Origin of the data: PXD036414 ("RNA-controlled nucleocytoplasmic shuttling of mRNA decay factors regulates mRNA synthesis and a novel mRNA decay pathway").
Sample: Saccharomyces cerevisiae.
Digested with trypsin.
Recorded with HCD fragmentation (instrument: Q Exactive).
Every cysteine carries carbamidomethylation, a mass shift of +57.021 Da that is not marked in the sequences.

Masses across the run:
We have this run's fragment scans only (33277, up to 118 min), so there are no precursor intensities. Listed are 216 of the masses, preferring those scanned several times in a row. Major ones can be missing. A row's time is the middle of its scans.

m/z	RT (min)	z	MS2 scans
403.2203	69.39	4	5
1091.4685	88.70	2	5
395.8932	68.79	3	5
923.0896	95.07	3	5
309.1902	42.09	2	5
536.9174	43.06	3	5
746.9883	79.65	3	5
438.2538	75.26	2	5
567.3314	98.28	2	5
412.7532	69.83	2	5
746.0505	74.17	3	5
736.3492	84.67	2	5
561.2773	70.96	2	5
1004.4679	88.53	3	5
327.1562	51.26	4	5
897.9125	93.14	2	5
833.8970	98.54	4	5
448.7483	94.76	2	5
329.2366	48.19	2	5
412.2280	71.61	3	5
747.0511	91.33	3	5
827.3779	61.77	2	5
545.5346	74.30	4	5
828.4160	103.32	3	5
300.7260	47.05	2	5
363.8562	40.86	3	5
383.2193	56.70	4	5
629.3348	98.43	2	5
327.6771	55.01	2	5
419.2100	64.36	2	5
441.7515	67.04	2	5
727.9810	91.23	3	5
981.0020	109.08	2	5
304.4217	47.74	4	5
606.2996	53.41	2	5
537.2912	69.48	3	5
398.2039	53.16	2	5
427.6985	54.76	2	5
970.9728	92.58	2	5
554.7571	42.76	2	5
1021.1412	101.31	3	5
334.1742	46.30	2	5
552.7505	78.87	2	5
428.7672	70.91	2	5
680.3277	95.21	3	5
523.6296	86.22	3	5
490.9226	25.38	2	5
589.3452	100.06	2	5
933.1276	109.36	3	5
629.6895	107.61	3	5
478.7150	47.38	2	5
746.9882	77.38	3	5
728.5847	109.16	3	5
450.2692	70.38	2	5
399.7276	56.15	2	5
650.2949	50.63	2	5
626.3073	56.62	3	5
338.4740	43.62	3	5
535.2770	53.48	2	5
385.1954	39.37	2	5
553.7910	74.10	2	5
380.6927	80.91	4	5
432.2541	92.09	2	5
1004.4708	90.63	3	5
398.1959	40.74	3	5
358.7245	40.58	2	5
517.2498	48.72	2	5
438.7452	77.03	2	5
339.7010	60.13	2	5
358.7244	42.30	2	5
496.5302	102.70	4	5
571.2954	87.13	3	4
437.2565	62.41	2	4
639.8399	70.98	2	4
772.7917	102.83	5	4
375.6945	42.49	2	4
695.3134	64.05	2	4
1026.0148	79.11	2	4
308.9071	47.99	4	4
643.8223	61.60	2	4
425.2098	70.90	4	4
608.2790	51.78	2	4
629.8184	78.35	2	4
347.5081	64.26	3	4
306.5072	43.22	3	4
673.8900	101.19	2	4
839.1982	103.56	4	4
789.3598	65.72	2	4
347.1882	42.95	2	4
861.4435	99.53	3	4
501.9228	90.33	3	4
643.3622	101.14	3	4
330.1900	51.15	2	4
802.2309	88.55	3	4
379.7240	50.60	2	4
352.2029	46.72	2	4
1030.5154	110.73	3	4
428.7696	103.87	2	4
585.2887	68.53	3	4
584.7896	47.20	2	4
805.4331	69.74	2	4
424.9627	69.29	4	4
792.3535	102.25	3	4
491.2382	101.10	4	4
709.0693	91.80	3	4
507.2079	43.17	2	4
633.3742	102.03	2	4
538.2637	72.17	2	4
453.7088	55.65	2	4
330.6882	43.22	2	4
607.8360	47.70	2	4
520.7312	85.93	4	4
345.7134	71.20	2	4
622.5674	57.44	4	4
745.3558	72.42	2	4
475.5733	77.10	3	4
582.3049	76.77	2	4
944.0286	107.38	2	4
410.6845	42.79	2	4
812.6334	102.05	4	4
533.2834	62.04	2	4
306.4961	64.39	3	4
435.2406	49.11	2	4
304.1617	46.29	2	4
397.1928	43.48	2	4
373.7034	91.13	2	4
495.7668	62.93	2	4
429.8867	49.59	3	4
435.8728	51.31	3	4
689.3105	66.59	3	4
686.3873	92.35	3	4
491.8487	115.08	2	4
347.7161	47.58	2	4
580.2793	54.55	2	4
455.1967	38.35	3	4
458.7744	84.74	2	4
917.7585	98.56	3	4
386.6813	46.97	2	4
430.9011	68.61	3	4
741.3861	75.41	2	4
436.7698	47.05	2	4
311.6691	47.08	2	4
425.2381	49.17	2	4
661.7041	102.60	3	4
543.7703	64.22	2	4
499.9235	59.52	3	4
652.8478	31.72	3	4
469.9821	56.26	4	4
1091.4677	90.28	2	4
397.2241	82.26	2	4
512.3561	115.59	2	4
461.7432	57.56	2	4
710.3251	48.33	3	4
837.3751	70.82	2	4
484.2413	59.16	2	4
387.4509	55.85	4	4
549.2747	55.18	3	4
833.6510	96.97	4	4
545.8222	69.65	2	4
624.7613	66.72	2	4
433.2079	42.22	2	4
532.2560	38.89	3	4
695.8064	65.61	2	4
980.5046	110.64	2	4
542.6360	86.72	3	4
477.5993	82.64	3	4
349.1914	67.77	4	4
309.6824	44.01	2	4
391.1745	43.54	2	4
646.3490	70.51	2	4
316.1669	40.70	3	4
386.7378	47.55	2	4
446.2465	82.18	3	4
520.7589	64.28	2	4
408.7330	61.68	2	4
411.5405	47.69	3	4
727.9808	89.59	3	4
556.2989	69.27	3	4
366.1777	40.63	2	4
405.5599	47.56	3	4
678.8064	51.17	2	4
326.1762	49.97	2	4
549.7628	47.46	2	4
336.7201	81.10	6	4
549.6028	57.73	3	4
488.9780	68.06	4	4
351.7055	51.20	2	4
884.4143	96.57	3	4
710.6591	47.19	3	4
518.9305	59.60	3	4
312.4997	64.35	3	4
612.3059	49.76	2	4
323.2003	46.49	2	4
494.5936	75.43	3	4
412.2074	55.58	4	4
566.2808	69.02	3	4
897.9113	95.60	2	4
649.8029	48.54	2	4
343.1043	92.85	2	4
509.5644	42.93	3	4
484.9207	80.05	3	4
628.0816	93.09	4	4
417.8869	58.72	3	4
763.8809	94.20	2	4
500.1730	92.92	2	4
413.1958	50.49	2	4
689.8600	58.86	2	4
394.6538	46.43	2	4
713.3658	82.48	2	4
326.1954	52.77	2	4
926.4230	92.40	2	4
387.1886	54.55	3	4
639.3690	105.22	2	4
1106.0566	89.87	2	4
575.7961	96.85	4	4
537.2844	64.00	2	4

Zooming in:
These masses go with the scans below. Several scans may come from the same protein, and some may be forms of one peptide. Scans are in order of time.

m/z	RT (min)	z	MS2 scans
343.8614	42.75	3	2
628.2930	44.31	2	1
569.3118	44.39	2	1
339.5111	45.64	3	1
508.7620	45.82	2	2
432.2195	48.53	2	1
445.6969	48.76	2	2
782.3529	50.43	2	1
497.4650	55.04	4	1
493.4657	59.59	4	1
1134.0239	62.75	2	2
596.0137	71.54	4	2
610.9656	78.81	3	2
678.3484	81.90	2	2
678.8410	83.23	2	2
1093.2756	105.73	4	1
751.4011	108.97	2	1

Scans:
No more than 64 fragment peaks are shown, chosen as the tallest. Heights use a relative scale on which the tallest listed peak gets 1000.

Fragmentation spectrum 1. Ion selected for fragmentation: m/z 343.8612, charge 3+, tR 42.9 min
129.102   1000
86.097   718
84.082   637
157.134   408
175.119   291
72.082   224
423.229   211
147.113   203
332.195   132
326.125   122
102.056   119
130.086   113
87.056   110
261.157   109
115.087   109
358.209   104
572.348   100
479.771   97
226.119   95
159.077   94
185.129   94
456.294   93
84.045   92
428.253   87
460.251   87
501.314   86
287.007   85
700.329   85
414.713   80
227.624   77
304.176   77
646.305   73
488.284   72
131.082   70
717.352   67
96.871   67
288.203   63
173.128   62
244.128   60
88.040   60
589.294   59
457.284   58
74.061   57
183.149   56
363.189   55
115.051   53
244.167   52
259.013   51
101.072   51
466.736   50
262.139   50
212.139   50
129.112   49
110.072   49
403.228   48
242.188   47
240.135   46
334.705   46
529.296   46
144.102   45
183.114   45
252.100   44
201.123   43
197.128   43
Candidate: ALKQEGAANK
Certainty: 99%
Source protein: Large ribosomal subunit protein eL18B (RPL18B, P0CX50)
Peak labels:
- y1, 147.113
- y1++, 74.061
- y2, 261.157
- y2++, 131.082
- y3, 332.195
- y4, 403.228
- y5, 460.251
- y6, 589.294
- y7, 717.352
- y8++, 423.229
- y9++, 479.771
- b2, 185.129
- y1-H2O, 129.102
- y1-NH3, 130.086
- y2-NH3, 244.128
- y7-NH3, 700.329
- y8-NH3++, 414.713
- b4-H2O++, 212.139
- a2, 157.134
- E-H2O immonium, 84.045
- K-NH3 immonium, 84.082
- L/I immonium, 86.097
- N immonium, 87.056
- Q immonium, 101.072
- E immonium, 102.056

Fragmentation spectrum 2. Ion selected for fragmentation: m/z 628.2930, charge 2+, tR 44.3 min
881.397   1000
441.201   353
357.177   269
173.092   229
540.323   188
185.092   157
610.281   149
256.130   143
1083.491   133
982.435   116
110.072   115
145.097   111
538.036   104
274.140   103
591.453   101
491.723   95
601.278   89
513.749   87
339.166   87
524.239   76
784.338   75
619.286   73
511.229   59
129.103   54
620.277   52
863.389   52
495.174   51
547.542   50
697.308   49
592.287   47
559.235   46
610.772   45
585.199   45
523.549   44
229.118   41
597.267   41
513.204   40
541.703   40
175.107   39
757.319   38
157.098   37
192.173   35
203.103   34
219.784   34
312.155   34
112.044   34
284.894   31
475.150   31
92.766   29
Candidate: TATTPSSSSSSSR
Certainty: 99%
Source protein: Serine/threonine-protein phosphatase 2A 56 kDa regulatory subunit delta isoform (RTS1, P38903)
Peak labels:
- y6, 610.281
- y7, 697.308
- y8, 784.338
- y9, 881.397
- y9++, 441.201
- y10, 982.435
- y10++, 491.723
- y11, 1083.491
- b2, 173.092
- b3, 274.140
- y9-H2O, 863.389
- b3-H2O, 256.130
- b4-H2O, 357.177
- a2, 145.097
- parent-H2O++, 619.286
- int. PS-CO, 157.098
- int. TT-CO, 175.107
- int. PS, 185.092
- int. TT, 203.103

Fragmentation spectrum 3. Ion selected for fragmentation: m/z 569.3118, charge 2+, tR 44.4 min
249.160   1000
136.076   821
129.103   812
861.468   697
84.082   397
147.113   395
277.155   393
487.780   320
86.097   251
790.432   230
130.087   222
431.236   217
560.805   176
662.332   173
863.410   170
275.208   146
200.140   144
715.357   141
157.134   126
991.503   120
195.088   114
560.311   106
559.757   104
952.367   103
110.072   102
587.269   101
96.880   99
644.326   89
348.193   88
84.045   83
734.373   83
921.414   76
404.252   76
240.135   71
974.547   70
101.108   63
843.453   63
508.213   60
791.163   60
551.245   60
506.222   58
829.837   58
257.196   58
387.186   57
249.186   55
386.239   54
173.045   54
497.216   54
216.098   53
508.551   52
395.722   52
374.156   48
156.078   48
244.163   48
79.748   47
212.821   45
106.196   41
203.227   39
Candidate: YLAKEEEKK
Certainty: 99%
Source protein: Heat shock protein homolog SSE1 (SSE1, P32589)
Peak labels:
- y1, 147.113
- y2, 275.208
- y3, 404.252
- y5, 662.332
- y6, 790.432
- y6++, 395.722
- y7, 861.468
- y7++, 431.236
- y8, 974.547
- y8++, 487.780
- b2, 277.155
- b3, 348.193
- b6, 734.373
- b7, 863.410
- b8, 991.503
- y1-H2O, 129.103
- y1-NH3, 130.087
- y2-H2O, 257.196
- y3-H2O, 386.239
- y5-H2O, 644.326
- y7-H2O, 843.453
- a2, 249.160
- parent-H2O++, 560.311
- parent-NH3++, 560.805
- int. AK, 200.140
- int. KEE, 387.186
- E-H2O immonium, 84.045
- K-NH3 immonium, 84.082
- L/I immonium, 86.097
- K immonium, 101.108
- Y immonium, 136.076

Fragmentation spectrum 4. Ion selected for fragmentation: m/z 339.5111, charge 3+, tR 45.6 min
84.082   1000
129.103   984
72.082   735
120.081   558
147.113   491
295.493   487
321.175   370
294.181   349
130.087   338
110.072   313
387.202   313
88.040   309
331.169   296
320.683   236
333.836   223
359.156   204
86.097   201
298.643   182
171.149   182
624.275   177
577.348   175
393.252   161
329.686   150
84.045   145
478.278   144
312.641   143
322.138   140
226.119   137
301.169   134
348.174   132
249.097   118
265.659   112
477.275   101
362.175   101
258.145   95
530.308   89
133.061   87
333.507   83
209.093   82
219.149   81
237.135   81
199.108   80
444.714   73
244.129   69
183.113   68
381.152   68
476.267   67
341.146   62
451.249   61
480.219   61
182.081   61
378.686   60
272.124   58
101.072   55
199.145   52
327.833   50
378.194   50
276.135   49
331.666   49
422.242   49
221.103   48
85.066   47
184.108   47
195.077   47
Candidate: DKDQHVFK
Certainty: 99%
Source protein: RNA polymerase-associated protein LEO1 (LEO1, P38439)
Peak labels:
- y1, 147.113
- y2, 294.181
- y3, 393.252
- y4, 530.308
- y4++, 265.659
- y5++, 329.686
- y6++, 387.202
- y7++, 451.249
- y7+++, 301.169
- b2, 244.129
- b3, 359.156
- b5, 624.275
- b5++, 312.641
- b6++, 362.175
- y1-H2O, 129.103
- y1-NH3, 130.087
- y5-NH3++, 321.175
- y6-H2O++, 378.194
- y6-NH3++, 378.686
- b2-H2O, 226.119
- b3-H2O, 341.146
- a1, 88.040
- parent-H2O+++, 333.507
- parent-NH3+++, 333.836
- int. HV, 237.135
- int. DQH, 381.152
- int. DQHV, 480.219
- V immonium, 72.082
- Q-NH3 immonium, 84.045
- K-NH3 immonium, 84.082
- Q immonium, 101.072
- H immonium, 110.072
- F immonium, 120.081

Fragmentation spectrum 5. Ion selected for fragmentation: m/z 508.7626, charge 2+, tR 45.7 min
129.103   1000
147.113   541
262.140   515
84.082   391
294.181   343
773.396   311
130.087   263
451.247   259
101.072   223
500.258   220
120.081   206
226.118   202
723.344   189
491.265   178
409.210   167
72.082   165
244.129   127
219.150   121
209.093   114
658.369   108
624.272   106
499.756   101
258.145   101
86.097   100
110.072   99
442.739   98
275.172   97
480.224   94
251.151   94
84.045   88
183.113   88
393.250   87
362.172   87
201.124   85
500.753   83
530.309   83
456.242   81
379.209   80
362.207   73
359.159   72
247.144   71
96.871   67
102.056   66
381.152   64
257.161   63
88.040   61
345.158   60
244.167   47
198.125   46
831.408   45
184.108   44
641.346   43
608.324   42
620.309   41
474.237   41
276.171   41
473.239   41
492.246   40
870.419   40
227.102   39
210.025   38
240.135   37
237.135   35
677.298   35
The same neutral mass as scan 4, in a different charge state and at about the same time. Shared peaks include that scan's b3, b5, b6++, y1, y2, y3, y4 and y7++.
Candidate: DKDQHVFK
Certainty: 99%
Source protein: RNA polymerase-associated protein LEO1 (LEO1, P38439)
Peak labels:
- y1, 147.113
- y2, 294.181
- y3, 393.250
- y4, 530.309
- y5, 658.369
- y6, 773.396
- y7++, 451.247
- b2, 244.129
- b3, 359.159
- b5, 624.272
- b6, 723.344
- b6++, 362.172
- b7, 870.419
- y1-H2O, 129.103
- y1-NH3, 130.087
- y2-H2O, 276.171
- y5-NH3, 641.346
- y7-NH3++, 442.739
- b2-H2O, 226.118
- b2-NH3, 227.102
- a1, 88.040
- parent-H2O++, 499.756
- int. VF-CO, 219.150
- int. HV, 237.135
- int. VF, 247.144
- int. DQH, 381.152
- int. DQHV, 480.224
- V immonium, 72.082
- Q-NH3 immonium, 84.045
- K-NH3 immonium, 84.082
- Q immonium, 101.072
- H immonium, 110.072
- F immonium, 120.081

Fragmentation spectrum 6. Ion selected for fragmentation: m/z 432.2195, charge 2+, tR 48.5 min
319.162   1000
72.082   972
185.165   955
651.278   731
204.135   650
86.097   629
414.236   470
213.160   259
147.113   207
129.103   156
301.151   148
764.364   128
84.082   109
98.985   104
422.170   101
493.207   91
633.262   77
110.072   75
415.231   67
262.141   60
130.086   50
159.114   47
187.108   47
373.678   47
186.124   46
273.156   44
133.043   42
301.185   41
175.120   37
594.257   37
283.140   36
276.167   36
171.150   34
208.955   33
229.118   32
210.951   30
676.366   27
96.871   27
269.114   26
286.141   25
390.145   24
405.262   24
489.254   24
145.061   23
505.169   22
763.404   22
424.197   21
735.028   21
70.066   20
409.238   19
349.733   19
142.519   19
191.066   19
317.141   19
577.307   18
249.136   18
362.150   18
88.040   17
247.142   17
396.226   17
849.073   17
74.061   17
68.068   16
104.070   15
Candidate: VLGTACDK
Certainty: 99%
Source protein: Heat shock protein homolog SSE1 (SSE1, P32589)
Peak labels:
- y1, 147.113
- y2, 262.141
- y3, 422.170
- y4, 493.207
- y5, 594.257
- y6, 651.278
- y7, 764.364
- b2, 213.160
- y1-H2O, 129.103
- y1-NH3, 130.086
- y6-H2O, 633.262
- y6-H2O++, 317.141
- y7-H2O++, 373.678
- a2, 185.165
- int. GTAC, 390.145
- V immonium, 72.082
- T immonium, 74.061
- K-NH3 immonium, 84.082
- L/I immonium, 86.097
- D immonium, 88.040
- C(cam) immonium, 133.043

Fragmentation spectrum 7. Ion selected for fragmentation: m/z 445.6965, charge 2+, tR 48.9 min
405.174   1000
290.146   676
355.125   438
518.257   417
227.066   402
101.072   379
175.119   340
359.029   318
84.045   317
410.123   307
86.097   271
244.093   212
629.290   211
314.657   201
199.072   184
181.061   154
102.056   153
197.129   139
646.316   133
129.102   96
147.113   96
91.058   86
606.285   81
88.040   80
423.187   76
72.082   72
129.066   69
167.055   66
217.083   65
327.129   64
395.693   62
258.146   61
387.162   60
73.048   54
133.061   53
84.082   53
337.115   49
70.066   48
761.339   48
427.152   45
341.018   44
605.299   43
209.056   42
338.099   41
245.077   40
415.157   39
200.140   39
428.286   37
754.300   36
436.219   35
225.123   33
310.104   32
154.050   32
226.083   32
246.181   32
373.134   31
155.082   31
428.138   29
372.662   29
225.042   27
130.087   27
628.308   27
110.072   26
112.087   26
Candidate: EDQLDDR
Certainty: 99%
Source protein: RNA polymerase-associated protein LEO1 (LEO1, P38439)
Peak labels:
- y1, 175.119
- y2, 290.146
- y3, 405.174
- y4, 518.257
- y5, 646.316
- y6, 761.339
- b2, 245.077
- b3, 373.134
- y3-H2O, 387.162
- y5-H2O, 628.308
- y5-NH3, 629.290
- y5-H2O++, 314.657
- y6-NH3++, 372.662
- b2-H2O, 227.066
- b3-H2O, 355.125
- a1, 102.056
- a2, 217.083
- int. DQ, 244.093
- E-H2O immonium, 84.045
- L/I immonium, 86.097
- D immonium, 88.040
- Q immonium, 101.072
- R-NH3 immonium, 112.087

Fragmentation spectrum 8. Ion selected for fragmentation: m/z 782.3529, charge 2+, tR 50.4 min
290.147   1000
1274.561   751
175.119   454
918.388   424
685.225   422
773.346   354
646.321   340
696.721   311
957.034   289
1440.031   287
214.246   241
Relative to scan 7, the neutral mass is about 673.31 Da heavier. Shared peaks include that scan's y1, y2 and y5. Moved by the same mass: that scan's b2 to 918.388 (b9 here).
Candidate: ASNSASREDQLDDR
Certainty: 60%
Source protein: RNA polymerase-associated protein LEO1 (LEO1, P38439), if the peptide is right
Peak labels:
- y1, 175.119
- y2, 290.147
- y5, 646.321
- b9, 918.388
- b12, 1274.561
- parent-H2O++, 773.346

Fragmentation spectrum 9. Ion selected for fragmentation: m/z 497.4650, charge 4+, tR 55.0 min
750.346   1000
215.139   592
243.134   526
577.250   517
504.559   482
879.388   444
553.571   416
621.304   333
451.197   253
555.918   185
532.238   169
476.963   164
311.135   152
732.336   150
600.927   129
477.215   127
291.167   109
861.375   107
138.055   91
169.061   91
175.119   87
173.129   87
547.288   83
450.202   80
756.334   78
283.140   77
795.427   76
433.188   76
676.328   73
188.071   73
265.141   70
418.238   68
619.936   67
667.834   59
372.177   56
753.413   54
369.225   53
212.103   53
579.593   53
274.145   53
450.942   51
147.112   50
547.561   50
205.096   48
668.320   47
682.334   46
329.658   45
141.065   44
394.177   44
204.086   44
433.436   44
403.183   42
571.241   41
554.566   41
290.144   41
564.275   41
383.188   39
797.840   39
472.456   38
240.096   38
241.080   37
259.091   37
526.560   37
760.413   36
Candidate: EGAAM(+15.99)YREEEEEEKDR
Certainty: 99%
Source protein: RNA polymerase-associated protein LEO1 (LEO1, P38439)
Peak labels:
- y1, 175.119
- y2, 290.144
- y3, 418.238
- y4, 547.288
- y4++, 274.145
- y5, 676.328
- y6++, 403.183
- y8++, 532.238
- y10+++, 450.202
- y11++, 756.334
- y11+++, 504.559
- y12+++, 553.571
- y13+++, 577.250
- y13++++, 433.188
- y14+++, 600.927
- y15+++, 619.936
- y4-H2O++, 265.141
- y5-H2O++, 329.658
- y6-H2O++, 394.177
- b2-H2O, 169.061
- b3-H2O, 240.096
- b4-H2O, 311.135
- y13++++ isotope, 433.436
Likely also present: IEEGICSGK (2+), giving y1 147.112, b2 243.134, y3 291.167, b3 372.177, y4 451.197, y6 621.304, y7 750.346, y8 879.388

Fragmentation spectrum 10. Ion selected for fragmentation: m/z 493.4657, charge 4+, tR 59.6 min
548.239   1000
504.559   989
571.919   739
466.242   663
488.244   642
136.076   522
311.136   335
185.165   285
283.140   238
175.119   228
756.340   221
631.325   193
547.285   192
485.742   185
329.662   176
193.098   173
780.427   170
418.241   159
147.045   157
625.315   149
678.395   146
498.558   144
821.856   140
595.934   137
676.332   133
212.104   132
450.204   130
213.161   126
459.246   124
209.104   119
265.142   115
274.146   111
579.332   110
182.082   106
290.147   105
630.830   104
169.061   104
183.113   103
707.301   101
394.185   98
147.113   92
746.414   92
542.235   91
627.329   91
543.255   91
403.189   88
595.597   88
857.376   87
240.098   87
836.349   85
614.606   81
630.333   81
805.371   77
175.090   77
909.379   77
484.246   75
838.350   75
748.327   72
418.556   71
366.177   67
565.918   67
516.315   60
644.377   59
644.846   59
Against scan 9, the neutral mass is about 16.00 Da lighter. Shared peaks include that scan's y3, y4, y4++, y5, y6++, y10+++, y11++ and y11+++. Moved by the same mass, divided by the ion's charge: scan 9's y12+++ to 548.239, y13+++ to 571.919, y14+++ to 595.597, y15+++ to 614.606.
Candidate: EGAAMYREEEEEEKDR
Certainty: 99%
Source protein: RNA polymerase-associated protein LEO1 (LEO1, P38439)
Peak labels:
- y1, 175.119
- y2, 290.147
- y3, 418.241
- y4, 547.285
- y4++, 274.146
- y5, 676.332
- y6, 805.371
- y6++, 403.189
- y10+++, 450.204
- y11++, 756.340
- y11+++, 504.559
- y12++, 821.856
- y12+++, 548.239
- y13++, 857.376
- y13+++, 571.919
- y14+++, 595.597
- y15+++, 614.606
- y4-H2O++, 265.142
- y5-H2O++, 329.662
- y6-H2O++, 394.185
- b2-H2O, 169.061
- b3-H2O, 240.098
- b4-H2O, 311.136
- Y immonium, 136.076
- y14+++ isotope, 595.934

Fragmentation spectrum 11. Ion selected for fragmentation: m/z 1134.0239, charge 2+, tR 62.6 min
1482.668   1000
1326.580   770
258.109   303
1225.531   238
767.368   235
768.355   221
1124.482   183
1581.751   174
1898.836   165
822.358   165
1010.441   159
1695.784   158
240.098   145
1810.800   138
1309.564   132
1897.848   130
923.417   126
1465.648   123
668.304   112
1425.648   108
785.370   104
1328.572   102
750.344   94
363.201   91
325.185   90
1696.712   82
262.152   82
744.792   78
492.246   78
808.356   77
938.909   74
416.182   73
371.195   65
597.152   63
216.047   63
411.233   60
Candidate: EQISNNVGVTTNSTSNEETSR
Certainty: 99%
Source protein: RNA polymerase-associated protein LEO1 (LEO1, P38439)
Peak labels:
- y2, 262.152
- y3, 363.201
- y4, 492.246
- y7, 822.358
- y8, 923.417
- y9, 1010.441
- y10, 1124.482
- y11, 1225.531
- y12, 1326.580
- y13, 1425.648
- y14, 1482.668
- y15, 1581.751
- y16, 1695.784
- b2, 258.109
- b3, 371.195
- y12-NH3, 1309.564
- y14-NH3, 1465.648
- b2-H2O, 240.098
- b6-H2O, 668.304
- b7-H2O, 767.368
- b7-NH3, 768.355

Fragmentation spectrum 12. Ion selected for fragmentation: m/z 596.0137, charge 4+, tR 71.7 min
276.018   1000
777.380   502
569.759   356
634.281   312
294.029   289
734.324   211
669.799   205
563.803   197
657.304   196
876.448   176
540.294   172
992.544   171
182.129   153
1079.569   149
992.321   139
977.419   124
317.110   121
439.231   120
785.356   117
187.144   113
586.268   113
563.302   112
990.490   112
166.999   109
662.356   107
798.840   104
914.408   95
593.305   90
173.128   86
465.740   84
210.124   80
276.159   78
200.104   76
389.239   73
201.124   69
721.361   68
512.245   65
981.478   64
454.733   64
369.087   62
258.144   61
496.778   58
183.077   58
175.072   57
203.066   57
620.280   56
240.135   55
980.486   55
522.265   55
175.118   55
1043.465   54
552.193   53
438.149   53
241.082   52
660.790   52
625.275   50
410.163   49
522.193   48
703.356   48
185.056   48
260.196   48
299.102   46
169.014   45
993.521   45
Candidate: HRESLGLDDDEAEEQAM(+15.99)YTR
Certainty: 99%
Source protein: RNA polymerase-associated protein LEO1 (LEO1, P38439)
Peak labels:
- y1, 175.118
- y3, 439.231
- y4, 586.268
- y5, 657.304
- y6, 785.356
- y7, 914.408
- y8, 1043.465
- b8++, 454.733
- b9++, 512.245
- b10++, 569.759
- b11++, 634.281
- b12++, 669.799
- b13++, 734.324
- b14++, 798.840
- y4-CH4SO, 522.265
- y5-CH4SO, 593.305
- y6-CH4SO, 721.361
- b2-H2O, 276.159
- b11-H2O++, 625.275
- b12-H2O++, 660.790
- int. SLG-H2O, 240.135
- int. SLG, 258.144
Likely also present: DSNVDCIIEK (2+), giving b2 203.066, b3 317.110, y3 389.239, y5 662.356, y6 777.380, y7 876.448, y8 990.490

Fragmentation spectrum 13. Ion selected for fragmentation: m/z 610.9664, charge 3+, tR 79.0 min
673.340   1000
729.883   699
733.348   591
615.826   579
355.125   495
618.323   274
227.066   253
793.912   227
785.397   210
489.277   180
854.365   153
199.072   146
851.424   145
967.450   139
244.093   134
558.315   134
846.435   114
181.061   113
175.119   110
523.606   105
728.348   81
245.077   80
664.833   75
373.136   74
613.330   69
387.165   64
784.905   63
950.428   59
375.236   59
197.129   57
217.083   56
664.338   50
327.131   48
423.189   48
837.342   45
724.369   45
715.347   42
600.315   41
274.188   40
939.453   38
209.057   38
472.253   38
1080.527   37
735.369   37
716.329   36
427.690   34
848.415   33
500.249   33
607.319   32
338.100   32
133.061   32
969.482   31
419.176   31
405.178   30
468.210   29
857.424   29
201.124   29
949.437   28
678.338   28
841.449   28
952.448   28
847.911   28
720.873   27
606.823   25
Compared with scan 7, the neutral mass is about 940.50 Da heavier. Shared peaks include scan 7's b2, b3 and y1.
Candidate: EDQLDDRLIDENTVR
Certainty: 99%
Source protein: RNA polymerase-associated protein LEO1 (LEO1, P38439)
Peak labels:
- y1, 175.119
- y2, 274.188
- y3, 375.236
- y4, 489.277
- y5, 618.323
- y6, 733.348
- y7, 846.435
- y9++, 558.315
- y10++, 615.826
- y11++, 673.340
- y12++, 729.883
- y13++, 793.912
- y14++, 851.424
- b2, 245.077
- b3, 373.136
- y4-NH3, 472.253
- y5-H2O, 600.315
- y6-NH3, 716.329
- y10-H2O++, 606.823
- y10-NH3++, 607.319
- y11-H2O++, 664.338
- y11-NH3++, 664.833
- y12-H2O++, 720.873
- y13-H2O++, 784.905
- y13-NH3++, 785.397
- b2-H2O, 227.066
- b3-H2O, 355.125
- b4-H2O, 468.210
- b7-H2O, 854.365
- b7-H2O++, 427.690
- b8-H2O, 967.450
- b9-H2O, 1080.527
- a2, 217.083
- int. TV, 201.124
- int. DQ, 244.093
- int. DDR, 387.165
- int. LDDR, 500.249

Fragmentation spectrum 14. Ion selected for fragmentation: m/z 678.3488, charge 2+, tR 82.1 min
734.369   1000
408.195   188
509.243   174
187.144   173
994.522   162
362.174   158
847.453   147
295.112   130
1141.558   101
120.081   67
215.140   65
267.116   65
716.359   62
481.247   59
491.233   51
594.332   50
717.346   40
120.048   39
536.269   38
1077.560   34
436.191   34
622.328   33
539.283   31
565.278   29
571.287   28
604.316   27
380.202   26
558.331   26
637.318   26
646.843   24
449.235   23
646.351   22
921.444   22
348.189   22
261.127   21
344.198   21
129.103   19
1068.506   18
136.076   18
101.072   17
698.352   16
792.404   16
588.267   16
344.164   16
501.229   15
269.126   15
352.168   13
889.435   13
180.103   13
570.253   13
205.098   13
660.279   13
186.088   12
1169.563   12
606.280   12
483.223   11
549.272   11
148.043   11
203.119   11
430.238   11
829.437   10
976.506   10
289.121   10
Candidate: TLM(+15.99)FIPTSTNSK
Certainty: 99%
Source protein: RNA polymerase-associated protein LEO1 (LEO1, P38439)
Peak labels:
- y3, 348.189
- y4, 449.235
- y5, 536.269
- y6, 637.318
- y7, 734.369
- y8, 847.453
- y9, 994.522
- y10, 1141.558
- y10++, 571.287
- b2, 215.140
- b3, 362.174
- b4, 509.243
- b5, 622.328
- y1-H2O, 129.103
- y7-H2O, 716.359
- y7-NH3, 717.346
- y8-H2O, 829.437
- y9-H2O, 976.506
- y10-CH4SO, 1077.560
- y10-CH4SO++, 539.283
- b3-H2O, 344.164
- b4-H2O, 491.233
- b5-CH4SO, 558.331
- b5-H2O, 604.316
- a2, 187.144
- a4, 481.247
- a5, 594.332
- parent-CH4SO++, 646.351
- int. LM(+15.99), 261.127
- int. M(+15.99)F-CO, 267.116
- int. M(+15.99)F, 295.112
- int. LM(+15.99)F, 408.195
- int. PTSTN, 501.229
- int. PTSTNS, 588.267
- F immonium, 120.081

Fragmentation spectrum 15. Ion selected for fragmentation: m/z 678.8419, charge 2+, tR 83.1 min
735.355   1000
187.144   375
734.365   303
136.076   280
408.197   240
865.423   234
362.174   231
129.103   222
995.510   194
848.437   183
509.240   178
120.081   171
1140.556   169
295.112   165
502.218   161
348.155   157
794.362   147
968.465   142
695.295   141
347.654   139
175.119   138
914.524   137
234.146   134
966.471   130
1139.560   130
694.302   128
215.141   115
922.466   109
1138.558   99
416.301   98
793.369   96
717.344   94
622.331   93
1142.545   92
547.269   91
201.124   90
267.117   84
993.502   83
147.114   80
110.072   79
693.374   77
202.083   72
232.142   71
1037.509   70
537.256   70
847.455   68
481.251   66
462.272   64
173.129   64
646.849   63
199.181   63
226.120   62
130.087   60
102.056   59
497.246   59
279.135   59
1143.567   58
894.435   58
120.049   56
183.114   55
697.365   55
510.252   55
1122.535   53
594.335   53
Compared with scan 14, the neutral mass is about 0.99 Da heavier. Shared peaks include scan 14's b2, b3, b4 and b5. Shifted by that mass: that scan's y5 to 537.256, y7 to 735.355, y8 to 848.437, y9 to 995.510, y10 to 1142.545.
Candidate: TLM(+15.99)FIPTSTN(+0.98)SK
Certainty: 95%
Source protein: RNA polymerase-associated protein LEO1 (LEO1, P38439)
Peak labels:
- y1, 147.114
- y2, 234.146
- y5, 537.256
- y7, 735.355
- y8, 848.437
- y9, 995.510
- y10, 1142.545
- b2, 215.141
- b3, 362.174
- b4, 509.240
- b5, 622.331
- y1-H2O, 129.103
- y1-NH3, 130.087
- y7-H2O, 717.344
- a2, 187.144
- a4, 481.251
- a5, 594.335
- parent-CH4SO++, 646.849
- int. LM(+15.99)F, 408.197
- int. PTSTN(+0.98), 502.218
- F immonium, 120.081

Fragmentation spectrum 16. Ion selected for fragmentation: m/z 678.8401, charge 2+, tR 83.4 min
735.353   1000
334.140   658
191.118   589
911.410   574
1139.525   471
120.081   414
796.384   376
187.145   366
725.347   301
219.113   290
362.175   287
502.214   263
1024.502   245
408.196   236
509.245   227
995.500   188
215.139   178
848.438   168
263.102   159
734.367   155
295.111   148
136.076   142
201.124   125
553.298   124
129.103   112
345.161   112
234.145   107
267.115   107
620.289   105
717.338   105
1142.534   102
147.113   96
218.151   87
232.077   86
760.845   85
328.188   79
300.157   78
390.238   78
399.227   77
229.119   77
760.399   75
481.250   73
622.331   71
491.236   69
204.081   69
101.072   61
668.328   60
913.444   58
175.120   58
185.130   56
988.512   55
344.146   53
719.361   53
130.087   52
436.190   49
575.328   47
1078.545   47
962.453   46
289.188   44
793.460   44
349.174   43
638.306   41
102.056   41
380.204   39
Same precursor as scan 15 and at about the same time. The peaks in common include that scan's b4, b5, y1, y2, y7, y8, y9 and y10.
Candidate: TLM(+15.99)FIPTSTN(+0.98)SK
Certainty: 98%
Source protein: RNA polymerase-associated protein LEO1 (LEO1, P38439)
Peak labels:
- y1, 147.113
- y2, 234.145
- y3, 349.174
- y6, 638.306
- y7, 735.353
- y8, 848.438
- y9, 995.500
- y10, 1142.534
- b2, 215.139
- b3, 362.175
- b4, 509.245
- b5, 622.331
- y1-H2O, 129.103
- y1-NH3, 130.087
- y6-H2O, 620.289
- y7-H2O, 717.338
- y10-CH4SO, 1078.545
- b4-H2O, 491.236
- a2, 187.145
- a4, 481.250
- int. IPTS, 399.227
- int. LM(+15.99)F, 408.196
- int. PTSTN(+0.98), 502.214
- F immonium, 120.081

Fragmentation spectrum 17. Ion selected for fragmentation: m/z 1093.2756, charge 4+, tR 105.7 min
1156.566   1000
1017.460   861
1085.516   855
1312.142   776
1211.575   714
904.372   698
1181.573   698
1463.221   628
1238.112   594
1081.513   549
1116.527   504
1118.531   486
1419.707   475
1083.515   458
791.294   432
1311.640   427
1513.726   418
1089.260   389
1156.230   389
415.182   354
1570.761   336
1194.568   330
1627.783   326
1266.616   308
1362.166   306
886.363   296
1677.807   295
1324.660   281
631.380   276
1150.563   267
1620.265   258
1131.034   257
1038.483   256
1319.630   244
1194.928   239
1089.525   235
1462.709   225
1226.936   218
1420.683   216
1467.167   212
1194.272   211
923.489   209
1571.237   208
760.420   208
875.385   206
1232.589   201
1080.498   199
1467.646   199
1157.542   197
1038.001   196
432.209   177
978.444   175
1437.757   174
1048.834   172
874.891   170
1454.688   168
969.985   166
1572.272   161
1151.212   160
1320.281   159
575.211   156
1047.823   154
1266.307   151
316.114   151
Candidate: VGEECTDILVNDTSNTFLTVSHDQQELIQCYEGGEIKK
Certainty: 90%
Source protein: RNA polymerase-associated protein LEO1 (LEO1, P38439)
Peak labels:
- y6, 631.380
- y7, 760.420
- y8, 923.489
- y9, 1083.515
- y10, 1211.575
- y11, 1324.660
- y12, 1437.757
- y17++, 1038.001
- y18++, 1081.513
- y19++, 1131.034
- y20++, 1181.573
- y21++, 1238.112
- y22++, 1311.640
- y23++, 1362.166
- y25++, 1462.709
- y27++, 1570.761
- y28++, 1627.783
- y28+++, 1085.516
- y29+++, 1118.531
- y30+++, 1156.230
- b4, 415.182
- b5, 575.211
- b7, 791.294
- b8, 904.372
- b9, 1017.460
- b10, 1116.527
- b26++, 1467.167
- y14-NH3, 1677.807
- b8-H2O, 886.363
- b28-H2O++, 1571.237
- int. GEE, 316.114
- y30+++ isotope, 1156.566
- y22++ isotope, 1312.142
- y25++ isotope, 1463.221

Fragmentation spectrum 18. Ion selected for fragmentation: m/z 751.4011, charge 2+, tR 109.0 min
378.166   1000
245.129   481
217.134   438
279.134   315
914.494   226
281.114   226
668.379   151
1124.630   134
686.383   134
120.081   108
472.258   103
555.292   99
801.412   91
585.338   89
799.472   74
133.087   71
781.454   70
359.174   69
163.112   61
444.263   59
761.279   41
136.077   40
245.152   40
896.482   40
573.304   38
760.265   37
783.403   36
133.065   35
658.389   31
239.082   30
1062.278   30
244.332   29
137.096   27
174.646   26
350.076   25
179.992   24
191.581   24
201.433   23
Candidate: IPNFLTIDPIPFD
Certainty: 99%
Source protein: RNA polymerase-associated protein LEO1 (LEO1, P38439)
Peak labels:
- y2, 281.114
- y3, 378.166
- b4, 472.258
- b5, 585.338
- b6, 686.383
- b7, 799.472
- b8, 914.494
- b10, 1124.630
- b6-H2O, 668.379
- b7-H2O, 781.454
- b8-H2O, 896.482
- a4, 444.263
- a6, 658.389
- int. PF-CO, 217.134
- int. PF, 245.129
- int. PNF, 359.174
- int. PNFLT, 573.304
- F immonium, 120.081

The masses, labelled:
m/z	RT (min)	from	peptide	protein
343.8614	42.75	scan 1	ALKQEGAANK	RPL18B
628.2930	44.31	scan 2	TATTPSSSSSSSR	RTS1
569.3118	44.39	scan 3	YLAKEEEKK	SSE1
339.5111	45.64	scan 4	DKDQHVFK	LEO1
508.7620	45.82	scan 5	DKDQHVFK	LEO1
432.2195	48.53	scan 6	VLGTACDK	SSE1
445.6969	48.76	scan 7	EDQLDDR	LEO1
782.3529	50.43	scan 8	ASNSASREDQLDDR (uncertain)	LEO1, if the peptide is right
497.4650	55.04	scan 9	EGAAM(+15.99)YREEEEEEKDR	LEO1
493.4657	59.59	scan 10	EGAAMYREEEEEEKDR	LEO1
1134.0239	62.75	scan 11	EQISNNVGVTTNSTSNEETSR	LEO1
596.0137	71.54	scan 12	HRESLGLDDDEAEEQAM(+15.99)YTR	LEO1
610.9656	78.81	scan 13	EDQLDDRLIDENTVR	LEO1
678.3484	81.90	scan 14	TLM(+15.99)FIPTSTNSK	LEO1
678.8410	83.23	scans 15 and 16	TLM(+15.99)FIPTSTN(+0.98)SK	LEO1
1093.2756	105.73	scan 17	VGEECTDILVNDTSNTFLTVSHDQQELIQCYEGGEIKK	LEO1
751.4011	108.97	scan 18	IPNFLTIDPIPFD	LEO1

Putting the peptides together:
- Scans 3 and 6: 2 peptides of Heat shock protein homolog SSE1 (SSE1, P32589). These scans cover residues 223-230 and 642-650 of its 693 residues.
- Scans 4, 5, 7, 9, 10, 11, 12, 13, 14, 15, 16, 17 and 18: 9 peptides of RNA polymerase-associated protein LEO1 (LEO1, P38439). These scans cover residues 13-33, 102-121, 173-185, 204-218, 224-231, 249-298 and 431-446 of its 464 residues. Scan 8 may belong here too.